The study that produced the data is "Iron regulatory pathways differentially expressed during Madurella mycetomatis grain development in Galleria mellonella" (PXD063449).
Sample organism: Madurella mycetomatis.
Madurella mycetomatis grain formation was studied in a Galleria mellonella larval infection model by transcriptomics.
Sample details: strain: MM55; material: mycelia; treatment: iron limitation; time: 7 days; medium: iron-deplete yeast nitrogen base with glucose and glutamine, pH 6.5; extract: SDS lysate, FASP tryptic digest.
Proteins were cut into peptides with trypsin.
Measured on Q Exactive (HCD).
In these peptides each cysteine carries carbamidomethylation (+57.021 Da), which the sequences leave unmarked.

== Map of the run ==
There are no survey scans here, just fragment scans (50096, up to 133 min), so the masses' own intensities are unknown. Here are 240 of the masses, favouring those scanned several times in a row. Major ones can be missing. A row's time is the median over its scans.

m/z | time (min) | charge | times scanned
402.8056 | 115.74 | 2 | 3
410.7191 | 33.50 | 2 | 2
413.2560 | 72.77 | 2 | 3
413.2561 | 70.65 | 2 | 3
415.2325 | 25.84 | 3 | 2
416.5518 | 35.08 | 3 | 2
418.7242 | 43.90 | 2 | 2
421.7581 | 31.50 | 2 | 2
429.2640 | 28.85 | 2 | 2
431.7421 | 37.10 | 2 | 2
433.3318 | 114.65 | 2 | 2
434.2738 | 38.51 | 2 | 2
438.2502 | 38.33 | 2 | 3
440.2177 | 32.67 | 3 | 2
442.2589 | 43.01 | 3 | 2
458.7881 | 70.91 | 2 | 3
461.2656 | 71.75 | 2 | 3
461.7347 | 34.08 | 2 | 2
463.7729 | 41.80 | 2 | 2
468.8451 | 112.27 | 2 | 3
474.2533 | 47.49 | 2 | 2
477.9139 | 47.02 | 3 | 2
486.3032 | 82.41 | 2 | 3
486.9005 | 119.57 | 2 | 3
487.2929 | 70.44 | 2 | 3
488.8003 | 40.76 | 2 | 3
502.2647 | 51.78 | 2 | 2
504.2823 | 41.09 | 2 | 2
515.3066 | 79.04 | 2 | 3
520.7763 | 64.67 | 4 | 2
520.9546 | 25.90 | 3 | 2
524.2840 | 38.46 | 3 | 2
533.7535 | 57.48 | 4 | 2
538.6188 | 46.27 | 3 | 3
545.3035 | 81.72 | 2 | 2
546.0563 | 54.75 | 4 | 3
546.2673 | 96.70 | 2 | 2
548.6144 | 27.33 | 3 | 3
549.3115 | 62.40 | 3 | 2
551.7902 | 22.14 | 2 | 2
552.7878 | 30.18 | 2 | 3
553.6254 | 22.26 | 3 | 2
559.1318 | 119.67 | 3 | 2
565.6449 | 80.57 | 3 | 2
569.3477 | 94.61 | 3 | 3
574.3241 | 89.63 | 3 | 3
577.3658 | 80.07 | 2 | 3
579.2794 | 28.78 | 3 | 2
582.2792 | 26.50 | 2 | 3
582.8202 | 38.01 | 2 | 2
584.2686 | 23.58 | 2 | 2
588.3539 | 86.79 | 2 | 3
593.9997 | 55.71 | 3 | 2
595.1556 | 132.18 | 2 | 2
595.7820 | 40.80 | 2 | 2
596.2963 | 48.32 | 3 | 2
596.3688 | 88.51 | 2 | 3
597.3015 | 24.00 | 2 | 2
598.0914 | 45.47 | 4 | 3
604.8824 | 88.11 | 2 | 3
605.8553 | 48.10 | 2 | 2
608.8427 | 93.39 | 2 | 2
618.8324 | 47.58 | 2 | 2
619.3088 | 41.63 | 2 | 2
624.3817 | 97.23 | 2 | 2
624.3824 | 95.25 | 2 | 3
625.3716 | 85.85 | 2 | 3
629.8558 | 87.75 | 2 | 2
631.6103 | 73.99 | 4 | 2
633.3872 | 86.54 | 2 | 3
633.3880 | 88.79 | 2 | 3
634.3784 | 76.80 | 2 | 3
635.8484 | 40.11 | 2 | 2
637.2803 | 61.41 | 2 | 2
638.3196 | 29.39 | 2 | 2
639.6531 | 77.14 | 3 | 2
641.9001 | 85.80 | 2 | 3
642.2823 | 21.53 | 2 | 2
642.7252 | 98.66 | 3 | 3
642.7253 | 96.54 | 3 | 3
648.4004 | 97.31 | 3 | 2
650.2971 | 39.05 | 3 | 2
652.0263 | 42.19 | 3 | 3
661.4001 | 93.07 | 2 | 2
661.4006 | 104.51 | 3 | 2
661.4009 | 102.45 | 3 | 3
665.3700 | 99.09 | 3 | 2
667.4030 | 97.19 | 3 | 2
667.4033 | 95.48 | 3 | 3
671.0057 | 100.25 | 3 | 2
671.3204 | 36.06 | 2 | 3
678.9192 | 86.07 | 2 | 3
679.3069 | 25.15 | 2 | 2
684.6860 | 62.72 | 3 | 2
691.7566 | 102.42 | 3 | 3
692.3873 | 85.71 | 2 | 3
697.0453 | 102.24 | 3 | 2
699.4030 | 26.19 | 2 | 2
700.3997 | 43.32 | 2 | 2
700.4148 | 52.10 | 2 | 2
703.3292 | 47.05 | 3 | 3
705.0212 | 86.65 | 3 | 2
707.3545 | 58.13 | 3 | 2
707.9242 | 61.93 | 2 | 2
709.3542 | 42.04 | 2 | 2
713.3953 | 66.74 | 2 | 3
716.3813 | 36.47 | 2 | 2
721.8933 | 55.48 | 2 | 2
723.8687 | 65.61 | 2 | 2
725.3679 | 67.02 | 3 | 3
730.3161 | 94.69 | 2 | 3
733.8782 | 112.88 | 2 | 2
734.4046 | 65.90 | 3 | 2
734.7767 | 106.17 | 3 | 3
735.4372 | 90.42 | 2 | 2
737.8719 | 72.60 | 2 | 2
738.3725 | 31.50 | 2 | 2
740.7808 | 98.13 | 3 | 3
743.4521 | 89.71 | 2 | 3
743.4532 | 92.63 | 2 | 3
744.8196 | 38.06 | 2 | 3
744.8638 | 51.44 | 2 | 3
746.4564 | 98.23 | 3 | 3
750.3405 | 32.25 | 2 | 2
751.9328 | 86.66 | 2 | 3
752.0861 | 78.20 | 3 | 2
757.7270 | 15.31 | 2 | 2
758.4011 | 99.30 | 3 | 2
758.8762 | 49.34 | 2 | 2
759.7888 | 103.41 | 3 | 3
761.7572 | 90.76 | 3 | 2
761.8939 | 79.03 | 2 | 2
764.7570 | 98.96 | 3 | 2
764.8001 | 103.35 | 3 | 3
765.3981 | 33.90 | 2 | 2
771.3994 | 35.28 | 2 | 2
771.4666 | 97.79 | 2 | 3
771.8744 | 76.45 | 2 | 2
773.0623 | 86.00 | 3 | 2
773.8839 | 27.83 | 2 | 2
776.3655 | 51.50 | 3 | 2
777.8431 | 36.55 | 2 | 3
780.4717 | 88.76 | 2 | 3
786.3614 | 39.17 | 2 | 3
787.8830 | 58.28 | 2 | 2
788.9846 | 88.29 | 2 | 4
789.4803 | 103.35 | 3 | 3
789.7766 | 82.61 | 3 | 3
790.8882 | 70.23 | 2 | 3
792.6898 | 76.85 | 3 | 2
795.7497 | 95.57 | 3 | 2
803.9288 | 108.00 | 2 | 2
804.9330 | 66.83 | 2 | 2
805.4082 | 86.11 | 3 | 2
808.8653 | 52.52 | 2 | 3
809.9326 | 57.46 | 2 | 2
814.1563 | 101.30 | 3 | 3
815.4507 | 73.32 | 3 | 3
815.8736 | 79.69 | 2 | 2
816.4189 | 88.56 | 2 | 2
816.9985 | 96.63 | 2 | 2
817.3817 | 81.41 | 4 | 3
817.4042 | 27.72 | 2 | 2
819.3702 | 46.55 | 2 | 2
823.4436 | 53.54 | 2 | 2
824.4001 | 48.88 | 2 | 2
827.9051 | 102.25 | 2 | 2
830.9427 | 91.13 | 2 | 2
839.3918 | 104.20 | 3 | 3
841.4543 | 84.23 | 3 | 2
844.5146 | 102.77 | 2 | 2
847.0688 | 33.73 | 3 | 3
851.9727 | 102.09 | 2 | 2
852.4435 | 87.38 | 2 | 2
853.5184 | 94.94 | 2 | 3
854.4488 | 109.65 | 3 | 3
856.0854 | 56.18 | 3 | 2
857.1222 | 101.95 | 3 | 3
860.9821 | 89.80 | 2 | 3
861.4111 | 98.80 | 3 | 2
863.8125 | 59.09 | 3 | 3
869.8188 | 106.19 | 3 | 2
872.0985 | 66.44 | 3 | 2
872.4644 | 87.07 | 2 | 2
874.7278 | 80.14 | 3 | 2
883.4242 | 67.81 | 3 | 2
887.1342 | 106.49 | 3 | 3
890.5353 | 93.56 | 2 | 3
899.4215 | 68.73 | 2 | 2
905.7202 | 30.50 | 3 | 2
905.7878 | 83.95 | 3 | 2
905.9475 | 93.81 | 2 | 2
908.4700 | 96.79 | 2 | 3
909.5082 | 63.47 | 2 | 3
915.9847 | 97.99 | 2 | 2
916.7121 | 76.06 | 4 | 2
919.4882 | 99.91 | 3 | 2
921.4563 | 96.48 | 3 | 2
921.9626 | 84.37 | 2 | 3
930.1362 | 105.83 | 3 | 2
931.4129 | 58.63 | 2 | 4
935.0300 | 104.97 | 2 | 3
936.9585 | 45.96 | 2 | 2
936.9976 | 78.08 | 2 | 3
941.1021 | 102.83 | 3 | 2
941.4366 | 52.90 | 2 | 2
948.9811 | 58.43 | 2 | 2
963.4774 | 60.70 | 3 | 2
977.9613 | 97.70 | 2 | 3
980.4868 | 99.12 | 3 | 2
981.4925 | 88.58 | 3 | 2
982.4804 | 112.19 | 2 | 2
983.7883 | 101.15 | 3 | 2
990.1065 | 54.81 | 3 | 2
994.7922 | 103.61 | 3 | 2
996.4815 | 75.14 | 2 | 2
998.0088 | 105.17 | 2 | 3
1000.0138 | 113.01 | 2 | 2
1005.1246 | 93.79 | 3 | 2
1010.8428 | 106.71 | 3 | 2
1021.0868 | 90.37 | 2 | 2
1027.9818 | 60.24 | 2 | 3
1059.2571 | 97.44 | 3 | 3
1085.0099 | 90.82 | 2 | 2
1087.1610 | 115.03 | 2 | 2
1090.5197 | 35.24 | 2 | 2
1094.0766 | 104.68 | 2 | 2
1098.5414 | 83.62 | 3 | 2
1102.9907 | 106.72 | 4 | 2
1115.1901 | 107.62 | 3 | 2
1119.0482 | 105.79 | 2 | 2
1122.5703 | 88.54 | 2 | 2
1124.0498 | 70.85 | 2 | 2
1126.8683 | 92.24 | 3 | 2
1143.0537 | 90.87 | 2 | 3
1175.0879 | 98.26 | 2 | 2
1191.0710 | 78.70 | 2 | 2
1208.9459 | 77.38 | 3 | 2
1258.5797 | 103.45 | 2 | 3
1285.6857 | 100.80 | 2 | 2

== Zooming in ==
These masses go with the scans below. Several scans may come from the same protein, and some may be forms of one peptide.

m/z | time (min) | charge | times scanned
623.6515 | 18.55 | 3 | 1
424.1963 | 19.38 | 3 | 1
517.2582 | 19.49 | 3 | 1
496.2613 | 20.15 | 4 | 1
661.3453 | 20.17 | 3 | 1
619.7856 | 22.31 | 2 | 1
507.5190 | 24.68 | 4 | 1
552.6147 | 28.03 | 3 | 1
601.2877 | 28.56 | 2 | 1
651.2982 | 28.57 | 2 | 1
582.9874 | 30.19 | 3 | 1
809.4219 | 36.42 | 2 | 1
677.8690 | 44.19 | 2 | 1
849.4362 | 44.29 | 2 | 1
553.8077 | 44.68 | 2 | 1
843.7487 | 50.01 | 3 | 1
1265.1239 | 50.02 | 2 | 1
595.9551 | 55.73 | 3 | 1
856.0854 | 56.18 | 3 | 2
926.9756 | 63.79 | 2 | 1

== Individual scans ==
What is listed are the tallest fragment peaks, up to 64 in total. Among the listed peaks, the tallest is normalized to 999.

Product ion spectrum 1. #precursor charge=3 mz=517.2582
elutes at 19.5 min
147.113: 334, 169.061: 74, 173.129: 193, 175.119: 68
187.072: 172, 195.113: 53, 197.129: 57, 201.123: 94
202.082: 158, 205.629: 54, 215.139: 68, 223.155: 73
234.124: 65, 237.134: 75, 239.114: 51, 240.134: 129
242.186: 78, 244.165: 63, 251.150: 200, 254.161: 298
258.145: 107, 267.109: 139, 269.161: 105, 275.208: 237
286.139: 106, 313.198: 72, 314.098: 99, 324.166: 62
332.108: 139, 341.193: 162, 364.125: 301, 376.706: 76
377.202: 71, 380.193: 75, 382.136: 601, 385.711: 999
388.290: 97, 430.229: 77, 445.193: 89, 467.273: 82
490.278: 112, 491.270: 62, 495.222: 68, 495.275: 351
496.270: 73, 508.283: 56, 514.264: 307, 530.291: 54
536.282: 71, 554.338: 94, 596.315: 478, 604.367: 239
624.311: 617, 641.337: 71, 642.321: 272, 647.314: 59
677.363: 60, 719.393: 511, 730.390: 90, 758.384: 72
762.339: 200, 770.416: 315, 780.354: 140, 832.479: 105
Peptide: EGVLHEDPRSPGEK
Estimated confidence: 90%
From: MKL/myocardin-like protein 2 (MMYC01_208417, A0A175VSX1)
Peaks accounted for: y(7)(2+) 385.711, y(11)-17(2+) 624.311, int(HED) 382.136, y(1) 147.113, y(7) 770.416, int(HED-18) 364.125, b(7)-18 762.339, b(2) 187.072, int(PRS) 341.193, b(7) 780.354, a(3) 258.145, b(3) 286.139, y(4) 430.229, y(7)-18(2+) 376.706, int(LHE) 380.193, b(2)-18 169.061, y(7)-17(2+) 377.202, b(5) 536.282, int(LHED) 495.222, b(6)-18 647.314

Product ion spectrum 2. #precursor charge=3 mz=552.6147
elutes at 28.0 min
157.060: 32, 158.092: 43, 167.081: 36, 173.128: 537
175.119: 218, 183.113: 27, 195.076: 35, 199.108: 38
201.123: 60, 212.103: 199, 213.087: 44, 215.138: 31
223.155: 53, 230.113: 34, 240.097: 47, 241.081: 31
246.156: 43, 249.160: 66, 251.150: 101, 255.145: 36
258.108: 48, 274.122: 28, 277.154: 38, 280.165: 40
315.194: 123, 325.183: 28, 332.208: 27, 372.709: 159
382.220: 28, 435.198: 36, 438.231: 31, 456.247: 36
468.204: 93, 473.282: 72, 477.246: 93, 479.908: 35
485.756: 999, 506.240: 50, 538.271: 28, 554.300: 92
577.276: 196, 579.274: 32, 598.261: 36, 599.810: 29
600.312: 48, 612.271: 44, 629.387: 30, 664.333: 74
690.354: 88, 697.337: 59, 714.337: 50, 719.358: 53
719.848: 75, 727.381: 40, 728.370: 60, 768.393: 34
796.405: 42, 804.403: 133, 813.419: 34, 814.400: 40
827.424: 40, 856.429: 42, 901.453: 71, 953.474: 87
Peptide: SIQELDPEDRNIAR
Estimated confidence: 99%
From: DnaJ subfamily C member 7 (MMYC01_206586, A0A175W0K6)
Peaks accounted for: y(8)(2+) 485.756, a(2) 173.128, y(1) 175.119, y(6)(2+) 372.709, y(5)(2+) 315.194, y(8)-17(2+) 477.246, y(8)-17 953.474, y(12)-17(2+) 719.848, y(11)(2+) 664.333, y(4) 473.282, y(12)(2+) 728.370, b(2) 201.123, b(12)-17(2+) 697.337, y(12)-18(2+) 719.358, int(QE) 258.108, int(QE-18) 240.097, int(PEDRN) 612.271, int(DP) 213.087, y(2) 246.156, y(1)-17 158.092, y(7)-17 856.429, y(6)-17 727.381, int(QE-28) 230.113, y(5) 629.387, y(10)(2+) 599.810, b(2)-18 183.113

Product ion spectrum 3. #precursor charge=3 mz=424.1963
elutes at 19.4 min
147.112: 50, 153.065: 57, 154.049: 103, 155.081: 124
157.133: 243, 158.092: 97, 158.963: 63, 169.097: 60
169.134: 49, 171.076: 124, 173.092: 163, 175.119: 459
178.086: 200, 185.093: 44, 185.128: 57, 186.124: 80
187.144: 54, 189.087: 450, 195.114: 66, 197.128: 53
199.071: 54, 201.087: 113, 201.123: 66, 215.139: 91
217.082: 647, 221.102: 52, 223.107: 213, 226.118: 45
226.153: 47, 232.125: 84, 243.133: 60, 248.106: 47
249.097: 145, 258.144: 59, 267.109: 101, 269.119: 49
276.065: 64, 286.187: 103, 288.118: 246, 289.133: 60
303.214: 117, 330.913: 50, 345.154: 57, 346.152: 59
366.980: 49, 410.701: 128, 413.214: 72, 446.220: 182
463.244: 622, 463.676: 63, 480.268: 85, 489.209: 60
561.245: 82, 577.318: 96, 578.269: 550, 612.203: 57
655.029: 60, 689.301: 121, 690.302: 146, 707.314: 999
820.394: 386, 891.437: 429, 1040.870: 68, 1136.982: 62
Peptide: YSEALEDCKR
Estimated confidence: 99%
From: DnaJ subfamily C member 7 (MMYC01_206586, A0A175W0K6)
Peaks accounted for: y(5) 707.314, int(SE) 217.082, y(3) 463.244, y(4) 578.269, y(1) 175.119, int(SE-28) 189.087, y(7) 891.437, y(6) 820.394, int(SEA) 288.118, int(AL-28) 157.133, a(2) 223.107, y(7)(2+) 446.220, int(EA-28) 173.092, y(6)(2+) 410.701, y(5)-18 689.301, y(2) 303.214, int(EA) 201.087, y(2)-17 286.187, y(1)-17 158.092, int(LE-28) 215.139, y(3)(2+) 232.125, y(4)-17 561.245, int(DC) 276.065, int(CK) 289.133, int(LE) 243.133, y(5)-18(2+) 345.154, int(AL) 185.128, int(SE-18) 199.071

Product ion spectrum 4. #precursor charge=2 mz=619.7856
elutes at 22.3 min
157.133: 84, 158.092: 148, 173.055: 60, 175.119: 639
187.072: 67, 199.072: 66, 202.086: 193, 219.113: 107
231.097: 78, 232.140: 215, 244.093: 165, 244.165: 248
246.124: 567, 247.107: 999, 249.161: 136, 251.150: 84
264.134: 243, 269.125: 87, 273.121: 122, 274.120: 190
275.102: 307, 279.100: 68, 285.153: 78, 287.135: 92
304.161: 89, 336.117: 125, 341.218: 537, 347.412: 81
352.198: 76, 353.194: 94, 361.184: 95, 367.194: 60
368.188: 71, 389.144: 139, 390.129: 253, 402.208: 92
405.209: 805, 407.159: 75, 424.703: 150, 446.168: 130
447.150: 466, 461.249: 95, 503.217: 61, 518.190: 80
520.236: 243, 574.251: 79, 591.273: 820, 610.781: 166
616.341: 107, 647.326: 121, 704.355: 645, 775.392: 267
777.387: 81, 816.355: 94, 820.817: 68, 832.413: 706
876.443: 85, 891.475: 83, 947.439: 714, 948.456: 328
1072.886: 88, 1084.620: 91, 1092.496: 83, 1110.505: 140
Peptide: QYDGAIADTER
Estimated confidence: 99%
From: DnaJ subfamily C member 7 (MMYC01_206586, A0A175W0K6)
Peaks accounted for: y(5) 591.273, y(3) 405.209, y(9) 947.439, y(8) 832.413, y(6) 704.355, y(1) 175.119, b(4)-17 447.150, b(2)-17 275.102, y(7) 775.392, b(3)-17 390.129, y(4) 520.236, a(2) 264.134, b(2)-18 274.120, parent-18(2+) 610.781, int(DGA) 244.093, y(1)-17 158.092, y(10) 1110.505, b(3)-18 389.144, b(4)-18 446.168, int(YDG) 336.117, b(8)-18 816.355, y(2)-17 287.135, y(2) 304.161, y(10)-18 1092.496, b(5)-17 518.190, y(5)-17 574.251, int(TE) 231.097, b(3) 407.159, int(AD) 187.072, int(DG) 173.055

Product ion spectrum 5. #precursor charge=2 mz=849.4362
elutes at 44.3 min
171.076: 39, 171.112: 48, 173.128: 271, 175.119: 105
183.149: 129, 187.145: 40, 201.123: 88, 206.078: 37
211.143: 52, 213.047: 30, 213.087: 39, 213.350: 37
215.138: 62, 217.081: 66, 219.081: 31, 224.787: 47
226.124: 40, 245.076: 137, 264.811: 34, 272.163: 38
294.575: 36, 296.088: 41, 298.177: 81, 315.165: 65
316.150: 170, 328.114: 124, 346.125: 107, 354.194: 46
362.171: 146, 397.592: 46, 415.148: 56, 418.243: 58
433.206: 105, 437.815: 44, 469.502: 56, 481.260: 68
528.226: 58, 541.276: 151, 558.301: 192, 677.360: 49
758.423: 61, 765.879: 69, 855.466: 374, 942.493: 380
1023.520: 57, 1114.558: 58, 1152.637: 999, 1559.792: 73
Peptide: SIDETPISPSLPNTAR
Estimated confidence: 99%
From: MKL/myocardin-like protein 2 (MMYC01_208417, A0A175VSX1)
Peaks accounted for: y(11) 1152.637, y(9) 942.493, y(8) 855.466, a(2) 173.128, y(5) 558.301, b(3) 316.150, y(5)-17 541.276, int(DE) 245.076, int(PI-28) 183.149, int(DET-18) 328.114, int(DET) 346.125, y(1) 175.119, b(2) 201.123, int(PIS) 298.177, int(DE-28) 217.081, b(5)-18 528.226, int(PI) 211.143

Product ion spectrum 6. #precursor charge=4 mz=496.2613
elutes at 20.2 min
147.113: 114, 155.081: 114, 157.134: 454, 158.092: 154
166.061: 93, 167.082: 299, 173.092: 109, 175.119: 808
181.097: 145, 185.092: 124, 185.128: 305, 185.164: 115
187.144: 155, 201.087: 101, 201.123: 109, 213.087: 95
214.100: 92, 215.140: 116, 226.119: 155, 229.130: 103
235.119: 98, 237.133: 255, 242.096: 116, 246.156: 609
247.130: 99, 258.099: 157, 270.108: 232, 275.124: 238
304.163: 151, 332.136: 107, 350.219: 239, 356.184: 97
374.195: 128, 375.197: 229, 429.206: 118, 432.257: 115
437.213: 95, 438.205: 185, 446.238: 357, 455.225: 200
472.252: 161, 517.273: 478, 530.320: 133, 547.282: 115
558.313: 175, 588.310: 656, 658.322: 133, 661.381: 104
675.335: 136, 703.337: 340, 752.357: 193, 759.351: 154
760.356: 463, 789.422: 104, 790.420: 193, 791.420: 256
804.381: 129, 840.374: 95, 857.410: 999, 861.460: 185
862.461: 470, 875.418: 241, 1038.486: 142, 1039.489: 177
Peptide: LAIVHHPDKNPGDAAAEAR
Estimated confidence: 99%
From: DnaJ subfamily C member 7 (MMYC01_206586, A0A175W0K6)
Peaks accounted for: y(9) 857.410, y(1) 175.119, y(6) 588.310, y(2) 246.156, y(5) 517.273, y(8) 760.356, a(2) 157.134, y(4) 446.238, y(7) 703.337, b(2) 185.128, int(VH) 237.133, int(IVH) 350.219, int(HH) 275.124, int(PGD) 270.108, y(3) 375.197, int(PDKN) 455.225, y(1)-17 158.092, int(VHH) 374.195, int(PD-28) 185.092, y(9)(2+) 429.206, int(PG) 155.081, int(AE-28) 173.092, y(2)-17 229.130, int(AE) 201.087, int(HH-28) 247.130, int(HP) 235.119, int(PD) 213.087

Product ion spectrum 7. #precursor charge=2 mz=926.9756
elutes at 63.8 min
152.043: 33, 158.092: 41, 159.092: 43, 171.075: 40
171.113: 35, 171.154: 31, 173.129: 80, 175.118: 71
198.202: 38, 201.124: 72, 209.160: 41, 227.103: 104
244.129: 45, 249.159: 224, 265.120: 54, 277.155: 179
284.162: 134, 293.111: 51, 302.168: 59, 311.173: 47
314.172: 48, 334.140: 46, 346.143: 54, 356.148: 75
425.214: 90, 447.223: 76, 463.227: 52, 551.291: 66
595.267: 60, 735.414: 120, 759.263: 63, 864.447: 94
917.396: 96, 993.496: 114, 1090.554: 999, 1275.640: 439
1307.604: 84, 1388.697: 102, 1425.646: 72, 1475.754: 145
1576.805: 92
Peptide: IYTSLGQPEEAIATFGR
Estimated confidence: 99%
From: DnaJ subfamily C member 7 (MMYC01_206586, A0A175W0K6)
Peaks accounted for: y(10) 1090.554, y(12) 1275.640, a(2) 249.159, b(2) 277.155, y(14) 1475.754, y(7) 735.414, y(9) 993.496, int(PE) 227.103, y(13) 1388.697, y(8) 864.447, y(15) 1576.805, int(SL-28) 173.129, b(4)-18 447.223, int(PEE) 356.148, int(SL) 201.124, y(1) 175.118, y(5) 551.291, int(YT) 265.120, y(4)-17 463.227, int(EAI) 314.172, y(1)-17 158.092, int(LG) 171.113

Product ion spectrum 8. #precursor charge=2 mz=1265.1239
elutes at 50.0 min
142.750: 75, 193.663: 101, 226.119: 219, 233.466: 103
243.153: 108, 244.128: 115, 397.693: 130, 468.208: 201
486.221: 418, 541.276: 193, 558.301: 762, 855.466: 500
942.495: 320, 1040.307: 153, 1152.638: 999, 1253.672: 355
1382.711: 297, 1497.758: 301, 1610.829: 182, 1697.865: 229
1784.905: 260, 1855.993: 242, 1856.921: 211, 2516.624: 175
Against scan 5, this peptide measures about 831.38 Da heavier. Shared peaks include that scan's y(5), y(8), y(9) and y(11).
Peptide: [Acetyl]-ADKESTASSIDETPISPSLPNTAR
Estimated confidence: 90%
From: MKL/myocardin-like protein 2 (MMYC01_208417, A0A175VSX1)
Peaks accounted for: y(11) 1152.638, y(5) 558.301, y(8) 855.466, b(4) 486.221, y(12) 1253.672, y(9) 942.495, y(14) 1497.758, y(13) 1382.711, y(17) 1784.905, y(16) 1697.865, b(4)-18 468.208, y(5)-17 541.276, y(15) 1610.829, int(DK) 244.128

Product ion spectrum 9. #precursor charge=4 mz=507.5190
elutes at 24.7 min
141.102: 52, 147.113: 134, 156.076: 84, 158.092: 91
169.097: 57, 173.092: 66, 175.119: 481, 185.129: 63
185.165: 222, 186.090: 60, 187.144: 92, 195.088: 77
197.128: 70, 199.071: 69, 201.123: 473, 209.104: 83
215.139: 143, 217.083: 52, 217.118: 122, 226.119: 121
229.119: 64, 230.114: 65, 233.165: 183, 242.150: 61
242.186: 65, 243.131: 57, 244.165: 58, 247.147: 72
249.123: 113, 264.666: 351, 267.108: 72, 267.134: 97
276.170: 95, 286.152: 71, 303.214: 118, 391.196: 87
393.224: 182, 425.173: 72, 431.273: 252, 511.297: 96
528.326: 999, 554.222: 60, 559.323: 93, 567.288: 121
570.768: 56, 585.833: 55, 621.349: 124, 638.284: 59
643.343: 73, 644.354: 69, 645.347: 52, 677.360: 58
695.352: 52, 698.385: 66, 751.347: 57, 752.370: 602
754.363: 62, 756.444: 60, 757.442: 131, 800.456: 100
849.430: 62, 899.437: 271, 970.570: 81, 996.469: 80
Peptide: FKDISEAHETLIDPQKR
Estimated confidence: 99%
From: DnaJ subfamily C member 7 (MMYC01_206586, A0A175W0K6)
Peaks accounted for: y(4) 528.326, y(1) 175.119, y(4)(2+) 264.666, y(3) 431.273, y(2) 303.214, y(4)-17 511.297, b(2) 276.170, y(1)-17 158.092, b(3) 391.196, y(8) 970.570, b(10)-18(2+) 570.768, y(11)-18(2+) 645.347

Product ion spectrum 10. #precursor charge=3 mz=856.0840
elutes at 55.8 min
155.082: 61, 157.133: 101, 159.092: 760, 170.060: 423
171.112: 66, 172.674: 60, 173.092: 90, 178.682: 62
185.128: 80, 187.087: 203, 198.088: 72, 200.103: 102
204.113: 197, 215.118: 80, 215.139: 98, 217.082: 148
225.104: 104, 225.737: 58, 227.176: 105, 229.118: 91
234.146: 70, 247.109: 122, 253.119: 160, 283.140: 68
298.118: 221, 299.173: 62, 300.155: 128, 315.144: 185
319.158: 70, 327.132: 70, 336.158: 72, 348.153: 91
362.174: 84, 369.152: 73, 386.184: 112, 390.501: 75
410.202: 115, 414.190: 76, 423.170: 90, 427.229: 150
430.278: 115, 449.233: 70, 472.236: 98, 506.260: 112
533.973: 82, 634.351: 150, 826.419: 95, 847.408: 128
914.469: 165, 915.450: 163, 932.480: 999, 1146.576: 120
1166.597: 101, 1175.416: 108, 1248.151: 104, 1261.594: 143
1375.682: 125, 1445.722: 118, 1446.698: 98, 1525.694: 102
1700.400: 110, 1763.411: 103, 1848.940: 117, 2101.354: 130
Peptide: WQAALDTYTAALDVDPSNKGTNSK
Estimated confidence: 90%
From: DnaJ subfamily C member 7 (MMYC01_206586, A0A175W0K6)
Peaks accounted for: y(9) 932.480, imm. W 159.092, b(2)-17 298.118, b(2) 315.144, y(9)-18 914.469, y(9)-17 915.450, int(PSNK) 427.229, y(6) 634.351, y(12) 1261.594, int(ALD) 300.155, y(11) 1146.576, y(14) 1445.722, b(3) 386.184, y(5) 506.260, b(3)-17 369.152, int(YTA) 336.158, y(2) 234.146, y(4) 449.233

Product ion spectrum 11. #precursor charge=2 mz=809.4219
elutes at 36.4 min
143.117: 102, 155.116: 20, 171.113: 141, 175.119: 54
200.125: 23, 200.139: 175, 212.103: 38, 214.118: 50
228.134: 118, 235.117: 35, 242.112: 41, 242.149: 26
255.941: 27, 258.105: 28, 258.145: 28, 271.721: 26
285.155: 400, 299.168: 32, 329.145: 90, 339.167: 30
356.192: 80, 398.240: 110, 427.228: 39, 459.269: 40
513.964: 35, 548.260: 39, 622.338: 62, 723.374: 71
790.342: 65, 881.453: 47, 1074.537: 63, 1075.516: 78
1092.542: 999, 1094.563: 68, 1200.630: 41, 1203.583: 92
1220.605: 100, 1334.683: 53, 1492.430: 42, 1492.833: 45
Peptide: AVNLQPNSATYLGNR
Estimated confidence: 99%
From: DnaJ subfamily C member 7 (MMYC01_206586, A0A175W0K6)
Peaks accounted for: y(10) 1092.542, b(3) 285.155, int(NL-28) 200.139, b(2) 171.113, int(NL) 228.134, b(4) 398.240, a(2) 143.117, y(11) 1220.605, y(11)-17 1203.583, int(NLQ) 356.192, y(10)-17 1075.516, y(6) 723.374, y(10)-18 1074.537, y(5) 622.338, y(1) 175.119, int(VN) 214.118, y(8) 881.453, y(4) 459.269, int(PN) 212.103, int(LQ) 242.149

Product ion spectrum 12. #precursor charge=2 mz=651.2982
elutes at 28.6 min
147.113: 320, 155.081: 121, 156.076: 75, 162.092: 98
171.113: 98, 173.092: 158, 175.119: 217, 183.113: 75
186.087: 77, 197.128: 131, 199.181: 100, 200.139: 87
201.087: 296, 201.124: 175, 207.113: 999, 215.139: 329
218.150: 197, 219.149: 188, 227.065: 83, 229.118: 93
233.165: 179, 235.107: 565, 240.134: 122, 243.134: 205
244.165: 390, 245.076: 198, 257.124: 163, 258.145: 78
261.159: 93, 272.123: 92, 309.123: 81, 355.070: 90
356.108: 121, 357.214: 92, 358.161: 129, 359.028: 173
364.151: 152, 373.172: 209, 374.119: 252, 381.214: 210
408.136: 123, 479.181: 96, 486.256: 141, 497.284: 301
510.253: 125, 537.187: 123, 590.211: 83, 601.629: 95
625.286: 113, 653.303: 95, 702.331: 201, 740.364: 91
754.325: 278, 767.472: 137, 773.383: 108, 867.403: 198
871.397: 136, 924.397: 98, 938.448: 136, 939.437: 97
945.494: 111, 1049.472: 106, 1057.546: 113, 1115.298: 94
Peptide: YAEAIEDEYAK
Estimated confidence: 99%
From: MKL/myocardin-like protein 2 (MMYC01_208417, A0A175VSX1)
Peaks accounted for: a(2) 207.113, b(2) 235.107, y(1) 147.113, y(6) 754.325, int(EDE) 374.119, y(3) 381.214, y(7) 867.403, y(2) 218.150, y(2)-17 201.124, b(3) 364.151, y(8) 938.448, int(IED) 358.161, y(4) 510.253, int(EDEY) 537.187, int(EDE-18) 356.108, y(5) 625.286, y(9)-18 1049.472, int(AEA) 272.123, y(2)-18 200.139

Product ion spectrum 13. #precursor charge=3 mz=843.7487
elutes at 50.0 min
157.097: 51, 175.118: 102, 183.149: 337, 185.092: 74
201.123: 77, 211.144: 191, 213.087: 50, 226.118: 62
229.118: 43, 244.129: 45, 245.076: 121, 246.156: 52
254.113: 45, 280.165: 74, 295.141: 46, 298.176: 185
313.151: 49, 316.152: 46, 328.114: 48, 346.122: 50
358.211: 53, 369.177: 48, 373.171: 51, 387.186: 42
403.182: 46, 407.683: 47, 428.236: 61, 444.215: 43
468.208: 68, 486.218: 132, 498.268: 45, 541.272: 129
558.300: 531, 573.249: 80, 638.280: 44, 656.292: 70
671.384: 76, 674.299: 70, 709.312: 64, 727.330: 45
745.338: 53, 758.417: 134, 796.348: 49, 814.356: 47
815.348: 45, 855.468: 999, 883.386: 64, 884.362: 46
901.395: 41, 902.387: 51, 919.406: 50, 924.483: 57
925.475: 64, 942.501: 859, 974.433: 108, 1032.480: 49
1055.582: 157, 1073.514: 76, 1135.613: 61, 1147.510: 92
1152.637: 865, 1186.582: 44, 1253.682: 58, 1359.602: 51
The same neutral mass as scan 8, in a different charge state and at about the same time. The peaks in common include scan 8's b(4), y(5), y(8), y(9), y(11) and y(12).
Peptide: [Acetyl]-ADKESTASSIDETPISPSLPNTAR
Estimated confidence: 99%
From: MKL/myocardin-like protein 2 (MMYC01_208417, A0A175VSX1)
Peaks accounted for: y(8) 855.468, y(11) 1152.637, y(9) 942.501, y(5) 558.300, int(PI-28) 183.149, int(PI) 211.144, int(PIS) 298.176, y(10) 1055.582, y(7) 758.417, b(4) 486.218, y(5)-17 541.272, int(DE) 245.076, y(1) 175.118, b(11) 1147.510, b(5) 573.249, int(SI) 201.123, y(6) 671.384, int(PIS-18) 280.165, int(SP) 185.092, b(6)-18 656.292, b(6) 674.299, b(4)-18 468.208, y(9)-17 925.475, y(11)-17 1135.613, y(8)(2+) 428.236, y(12) 1253.682, y(9)-18 924.483, b(7) 745.338, y(2) 246.156, b(13)-18 1359.602, int(SP-28) 157.097, b(7)(2+) 373.171, int(DET) 346.122, b(9) 919.406, int(PNT) 313.151, b(10) 1032.480, int(DET-18) 328.114, b(8)-18(2+) 407.683, b(8)-18 814.356, int(SSID) 403.182, int(PNT-18) 295.141, int(SID) 316.152, b(8)-17 815.348, int(DK) 244.129, b(7)-18 727.330, int(ID) 229.118, y(4)-17 444.215, b(9)-18 901.395

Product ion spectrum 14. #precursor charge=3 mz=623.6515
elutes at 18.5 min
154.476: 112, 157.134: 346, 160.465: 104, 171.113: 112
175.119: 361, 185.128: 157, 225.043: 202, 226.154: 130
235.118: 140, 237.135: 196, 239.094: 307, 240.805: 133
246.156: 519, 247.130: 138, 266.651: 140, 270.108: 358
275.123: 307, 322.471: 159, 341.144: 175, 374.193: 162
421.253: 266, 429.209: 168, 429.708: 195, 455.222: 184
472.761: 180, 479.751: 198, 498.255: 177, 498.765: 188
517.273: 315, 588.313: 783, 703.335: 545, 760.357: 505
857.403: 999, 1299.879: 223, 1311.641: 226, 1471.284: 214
Against scan 6, this peptide measures about 113.08 Da lighter. Shared peaks include that scan's y(1), y(2), y(5), y(6), y(7), y(8), y(9) and y(9)(2+).
Peptide: AIVHHPDKNPGDAAAEAR
Estimated confidence: 99%
From: DnaJ subfamily C member 7 (MMYC01_206586, A0A175W0K6)
Peaks accounted for: y(9) 857.403, y(6) 588.313, y(7) 703.335, y(2) 246.156, y(8) 760.357, y(1) 175.119, int(PGD) 270.108, a(2) 157.134, y(5) 517.273, int(HH) 275.123, b(4) 421.253, int(VH) 237.135, int(PDKN) 455.222, b(9)-17(2+) 498.255, int(PGDA) 341.144, y(9)(2+) 429.209, int(VHH) 374.193, b(2) 185.128, int(HP) 235.118, int(HH-28) 247.130

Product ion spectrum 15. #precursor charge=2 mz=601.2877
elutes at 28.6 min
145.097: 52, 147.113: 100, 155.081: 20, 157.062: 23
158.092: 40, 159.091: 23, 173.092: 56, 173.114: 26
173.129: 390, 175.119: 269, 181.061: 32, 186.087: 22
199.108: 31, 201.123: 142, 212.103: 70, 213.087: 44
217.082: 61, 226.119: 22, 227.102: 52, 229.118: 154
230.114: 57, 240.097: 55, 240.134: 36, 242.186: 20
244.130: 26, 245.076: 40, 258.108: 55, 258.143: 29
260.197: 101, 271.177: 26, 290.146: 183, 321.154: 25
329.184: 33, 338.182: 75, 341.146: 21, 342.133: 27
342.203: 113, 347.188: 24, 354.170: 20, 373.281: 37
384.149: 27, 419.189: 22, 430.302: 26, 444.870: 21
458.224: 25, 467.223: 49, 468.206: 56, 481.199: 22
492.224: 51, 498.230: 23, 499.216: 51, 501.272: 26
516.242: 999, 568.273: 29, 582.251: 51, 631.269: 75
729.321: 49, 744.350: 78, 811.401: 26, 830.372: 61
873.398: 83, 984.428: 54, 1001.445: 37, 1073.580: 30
Peptide: SIQELDPEDR
Estimated confidence: 99%
From: DnaJ subfamily C member 7 (MMYC01_206586, A0A175W0K6)
Peaks accounted for: y(4) 516.242, a(2) 173.129, y(1) 175.119, y(2) 290.146, int(LD) 229.118, b(2) 201.123, y(7) 873.398, y(6) 744.350, y(5) 631.269, int(ED-28) 217.082, int(QE-28) 230.114, int(QE-18) 240.097, int(QE) 258.108, y(8)-17 984.428, int(PE) 227.102, y(8)-18(2+) 492.224, y(4)-17 499.216, int(DP) 213.087, y(1)-17 158.092, int(ED) 245.076, y(8) 1001.445, b(3) 329.184, int(PE-28) 199.108, int(DPE) 342.133, b(4) 458.224, y(4)-18 498.230, y(3) 419.189

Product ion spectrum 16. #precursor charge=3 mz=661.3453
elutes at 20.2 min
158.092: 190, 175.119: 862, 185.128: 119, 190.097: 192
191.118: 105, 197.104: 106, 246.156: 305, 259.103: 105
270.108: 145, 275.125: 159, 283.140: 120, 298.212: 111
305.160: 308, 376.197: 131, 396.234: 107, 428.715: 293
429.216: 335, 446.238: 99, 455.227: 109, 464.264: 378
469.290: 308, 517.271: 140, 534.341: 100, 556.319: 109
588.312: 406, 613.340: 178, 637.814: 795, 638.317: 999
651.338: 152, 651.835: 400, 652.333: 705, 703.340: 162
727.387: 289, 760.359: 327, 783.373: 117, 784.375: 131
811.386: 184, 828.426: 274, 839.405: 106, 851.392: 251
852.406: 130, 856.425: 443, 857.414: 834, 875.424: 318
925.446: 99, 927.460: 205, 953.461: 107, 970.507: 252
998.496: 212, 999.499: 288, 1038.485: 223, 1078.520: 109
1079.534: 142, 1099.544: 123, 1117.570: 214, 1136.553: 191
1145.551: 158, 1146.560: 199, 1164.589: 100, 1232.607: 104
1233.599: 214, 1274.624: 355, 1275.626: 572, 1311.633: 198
The same neutral mass as scan 6, at another charge and at about the same time. Recurring here: that scan's y(2), y(4), y(5), y(6), y(7), y(8), y(9) and y(9)(2+).
Peptide: LAIVHHPDKNPGDAAAEAR
Estimated confidence: 99%
From: DnaJ subfamily C member 7 (MMYC01_206586, A0A175W0K6)
Peaks accounted for: y(1) 175.119, y(9) 857.414, y(6) 588.312, y(9)(2+) 429.216, y(8) 760.359, y(2) 246.156, y(13) 1311.633, y(1)-17 158.092, y(7) 703.340, int(PGD) 270.108, y(5) 517.271, y(15)-18(2+) 784.375, y(11) 1099.544, b(2) 185.128, b(3) 298.212, int(PDKN) 455.227, y(9)-18 839.405, b(5) 534.341, y(4) 446.238

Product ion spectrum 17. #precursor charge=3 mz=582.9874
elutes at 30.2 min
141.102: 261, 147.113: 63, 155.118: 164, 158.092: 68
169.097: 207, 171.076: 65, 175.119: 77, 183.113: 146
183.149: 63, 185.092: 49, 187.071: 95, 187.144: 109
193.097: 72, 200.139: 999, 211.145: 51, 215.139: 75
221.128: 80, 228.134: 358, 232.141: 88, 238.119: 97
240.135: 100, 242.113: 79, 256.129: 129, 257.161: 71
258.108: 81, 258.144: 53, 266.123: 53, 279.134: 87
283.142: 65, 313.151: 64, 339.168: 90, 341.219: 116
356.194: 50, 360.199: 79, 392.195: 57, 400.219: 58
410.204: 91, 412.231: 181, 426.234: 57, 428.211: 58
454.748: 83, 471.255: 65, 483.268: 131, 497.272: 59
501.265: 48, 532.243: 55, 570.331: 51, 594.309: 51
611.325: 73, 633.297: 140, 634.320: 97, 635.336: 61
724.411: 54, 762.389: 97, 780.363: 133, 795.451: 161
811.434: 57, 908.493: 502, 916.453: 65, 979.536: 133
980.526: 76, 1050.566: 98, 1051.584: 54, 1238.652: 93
Peptide: NILPASTAAPSLQAHQK
Estimated confidence: 99%
From: MKL/myocardin-like protein 2 (MMYC01_208417, A0A175VSX1)
Peaks accounted for: a(2) 200.139, y(8) 908.493, b(2) 228.134, int(PA-28) 141.102, int(PA) 169.097, y(3) 412.231, y(9) 979.536, y(4) 483.268, int(PAS) 256.129, b(3) 341.219, int(AAP) 240.135, y(10) 1050.566, int(PAS-18) 238.119, y(12) 1238.652, y(8)(2+) 454.748, y(5) 611.325, y(2)-18 257.161, int(LP-28) 183.149, y(1) 147.113, int(PSLQA) 497.272, int(SLQA) 400.219, int(PSLQ) 426.234, y(7) 811.434, y(6) 724.411, y(2)-17 258.144, int(HQ) 266.123, int(LP) 211.145, int(PS) 185.092

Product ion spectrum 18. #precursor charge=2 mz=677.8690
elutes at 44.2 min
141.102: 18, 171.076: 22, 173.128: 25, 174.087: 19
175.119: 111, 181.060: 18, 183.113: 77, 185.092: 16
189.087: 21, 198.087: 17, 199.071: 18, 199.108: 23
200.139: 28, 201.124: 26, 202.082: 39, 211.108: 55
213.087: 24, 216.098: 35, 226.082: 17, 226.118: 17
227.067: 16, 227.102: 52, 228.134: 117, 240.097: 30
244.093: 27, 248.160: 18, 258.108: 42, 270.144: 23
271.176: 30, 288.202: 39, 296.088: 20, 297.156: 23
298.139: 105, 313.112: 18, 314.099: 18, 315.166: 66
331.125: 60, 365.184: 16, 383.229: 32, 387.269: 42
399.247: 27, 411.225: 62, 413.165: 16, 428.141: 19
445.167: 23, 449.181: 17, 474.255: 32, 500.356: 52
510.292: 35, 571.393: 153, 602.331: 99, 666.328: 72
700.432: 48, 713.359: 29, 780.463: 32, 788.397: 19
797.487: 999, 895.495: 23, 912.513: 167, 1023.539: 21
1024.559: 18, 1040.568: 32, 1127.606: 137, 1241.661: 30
Peptide: INSQDPEALVLR
Estimated confidence: 99%
From: DnaJ subfamily C member 7 (MMYC01_206586, A0A175W0K6)
Peaks accounted for: y(7) 797.487, y(8) 912.513, y(5) 571.393, y(10) 1127.606, b(2) 228.134, y(1) 175.119, b(3)-17 298.139, b(3) 315.166, int(PEAL) 411.225, int(SQD) 331.125, b(2)-17 211.108, y(4) 500.356, int(PE) 227.102, y(6) 700.432, y(3) 387.269, y(2) 288.202, int(NS) 202.082, int(PEALV) 510.292, int(SQ) 216.098, y(7)-17 780.463, y(9) 1040.568, y(2)-17 271.176, a(2) 200.139, y(7)(2+) 399.247, int(QD) 244.093, int(DP) 213.087, int(PE-28) 199.108, b(3)-18 297.156, int(NSQD) 445.167, y(8)-17 895.495, y(9)-17 1023.539, int(NS-28) 174.087, int(SQD-18) 313.112, int(SQ-18) 198.087, int(DPEA) 413.165, int(DP-28) 185.092

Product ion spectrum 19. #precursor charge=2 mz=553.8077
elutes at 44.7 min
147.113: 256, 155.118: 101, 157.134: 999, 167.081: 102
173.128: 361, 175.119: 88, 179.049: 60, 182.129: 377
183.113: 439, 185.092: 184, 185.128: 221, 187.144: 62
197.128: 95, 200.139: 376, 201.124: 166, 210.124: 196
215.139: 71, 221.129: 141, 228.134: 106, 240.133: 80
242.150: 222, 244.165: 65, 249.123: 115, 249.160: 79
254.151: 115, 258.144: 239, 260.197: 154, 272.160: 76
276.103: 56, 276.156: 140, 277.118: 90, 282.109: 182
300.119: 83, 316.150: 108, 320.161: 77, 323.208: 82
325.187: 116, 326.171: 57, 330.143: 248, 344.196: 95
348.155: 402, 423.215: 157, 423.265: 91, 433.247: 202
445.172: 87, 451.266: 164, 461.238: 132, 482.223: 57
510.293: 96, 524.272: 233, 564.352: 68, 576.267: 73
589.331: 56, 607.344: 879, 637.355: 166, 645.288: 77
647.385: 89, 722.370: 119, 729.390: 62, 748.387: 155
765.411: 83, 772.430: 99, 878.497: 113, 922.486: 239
Peptide: AISLDPSYIK
Estimated confidence: 99%
From: DnaJ subfamily C member 7 (MMYC01_206586, A0A175W0K6)
Peaks accounted for: a(2) 157.134, y(5) 607.344, int(PSY) 348.155, y(1) 147.113, int(PSY-18) 330.143, y(8) 922.486, b(2) 185.128, int(DPS-18) 282.109, y(2) 260.197, int(PSYI) 461.238, y(6) 722.370, b(3)-18 254.151, int(SLD) 316.150, y(4) 510.293, y(3) 423.265, int(DPS) 300.119, b(3) 272.160, a(3) 244.165, int(LDP) 326.171, y(5)-18 589.331

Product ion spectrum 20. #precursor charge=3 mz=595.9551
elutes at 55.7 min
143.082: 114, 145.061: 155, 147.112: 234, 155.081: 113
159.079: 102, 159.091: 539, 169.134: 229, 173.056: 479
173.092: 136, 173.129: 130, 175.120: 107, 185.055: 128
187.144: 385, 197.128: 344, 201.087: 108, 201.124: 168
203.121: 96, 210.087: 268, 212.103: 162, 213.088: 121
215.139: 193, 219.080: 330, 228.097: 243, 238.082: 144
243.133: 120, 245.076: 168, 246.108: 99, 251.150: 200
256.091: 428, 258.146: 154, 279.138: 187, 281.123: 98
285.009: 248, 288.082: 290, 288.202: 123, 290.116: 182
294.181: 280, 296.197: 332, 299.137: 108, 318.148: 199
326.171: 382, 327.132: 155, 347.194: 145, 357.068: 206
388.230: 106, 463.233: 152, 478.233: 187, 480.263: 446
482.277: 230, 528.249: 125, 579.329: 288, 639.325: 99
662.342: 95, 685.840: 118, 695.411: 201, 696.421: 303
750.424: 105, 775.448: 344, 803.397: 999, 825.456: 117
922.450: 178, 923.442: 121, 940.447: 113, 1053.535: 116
Peptide: DGTAASMVLHPLDMAEK
Estimated confidence: 99%
From: DnaJ subfamily C member 7 (MMYC01_206586, A0A175W0K6)
Peaks accounted for: y(7) 803.397, b(2) 173.056, b(3)-18 256.091, int(PLD) 326.171, y(1) 147.112, int(SMV) 318.148, y(4) 478.233, int(ASM) 290.116, y(8)-18 922.450, a(2) 145.061, b(4)-18 327.132, y(2)-18 258.146, int(HPLD) 463.233, y(3) 347.194, int(PLDMA) 528.249, y(8)-17 923.442, y(12)(2+) 685.840, y(9) 1053.535, y(8) 940.447, a(3) 246.108

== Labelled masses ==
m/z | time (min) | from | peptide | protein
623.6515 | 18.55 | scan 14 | AIVHHPDKNPGDAAAEAR | DnaJ subfamily C member 7 (A0A175W0K6)
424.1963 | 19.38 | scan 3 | YSEALEDCKR | DnaJ subfamily C member 7 (A0A175W0K6)
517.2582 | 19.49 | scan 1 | EGVLHEDPRSPGEK | MKL/myocardin-like protein 2 (A0A175VSX1)
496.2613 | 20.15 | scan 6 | LAIVHHPDKNPGDAAAEAR | DnaJ subfamily C member 7 (A0A175W0K6)
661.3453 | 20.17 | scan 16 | LAIVHHPDKNPGDAAAEAR | DnaJ subfamily C member 7 (A0A175W0K6)
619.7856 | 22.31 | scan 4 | QYDGAIADTER | DnaJ subfamily C member 7 (A0A175W0K6)
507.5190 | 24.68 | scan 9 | FKDISEAHETLIDPQKR | DnaJ subfamily C member 7 (A0A175W0K6)
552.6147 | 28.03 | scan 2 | SIQELDPEDRNIAR | DnaJ subfamily C member 7 (A0A175W0K6)
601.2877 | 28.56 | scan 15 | SIQELDPEDR | DnaJ subfamily C member 7 (A0A175W0K6)
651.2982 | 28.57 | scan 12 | YAEAIEDEYAK | MKL/myocardin-like protein 2 (A0A175VSX1)
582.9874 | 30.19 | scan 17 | NILPASTAAPSLQAHQK | MKL/myocardin-like protein 2 (A0A175VSX1)
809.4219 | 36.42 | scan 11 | AVNLQPNSATYLGNR | DnaJ subfamily C member 7 (A0A175W0K6)
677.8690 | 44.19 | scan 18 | INSQDPEALVLR | DnaJ subfamily C member 7 (A0A175W0K6)
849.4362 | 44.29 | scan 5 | SIDETPISPSLPNTAR | MKL/myocardin-like protein 2 (A0A175VSX1)
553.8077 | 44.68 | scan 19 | AISLDPSYIK | DnaJ subfamily C member 7 (A0A175W0K6)
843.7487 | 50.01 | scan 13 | [Acetyl]-ADKESTASSIDETPISPSLPNTAR | MKL/myocardin-like protein 2 (A0A175VSX1)
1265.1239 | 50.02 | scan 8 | [Acetyl]-ADKESTASSIDETPISPSLPNTAR | MKL/myocardin-like protein 2 (A0A175VSX1)
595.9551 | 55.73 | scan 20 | DGTAASMVLHPLDMAEK | DnaJ subfamily C member 7 (A0A175W0K6)
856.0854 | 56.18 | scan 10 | WQAALDTYTAALDVDPSNKGTNSK | DnaJ subfamily C member 7 (A0A175W0K6)
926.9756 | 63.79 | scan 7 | IYTSLGQPEEAIATFGR | DnaJ subfamily C member 7 (A0A175W0K6)

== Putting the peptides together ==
- Scans 1, 5, 8, 12, 13 and 17: 5 peptides of MKL/myocardin-like protein 2 (MMYC01_208417, A0A175VSX1). These scans cover residues 2-25, 46-62 and 89-113 of its 118 residues.
- Scans 2, 3, 4, 6, 7, 9, 10, 11, 14, 15, 16, 18, 19 and 20: 13 peptides of DnaJ subfamily C member 7 (MMYC01_206586, A0A175W0K6). These scans cover residues 230-244, 254-263, 281-297, 326-342, 384-395, 451-474, 488-508, 532-545 and 584-619 of its 695 residues.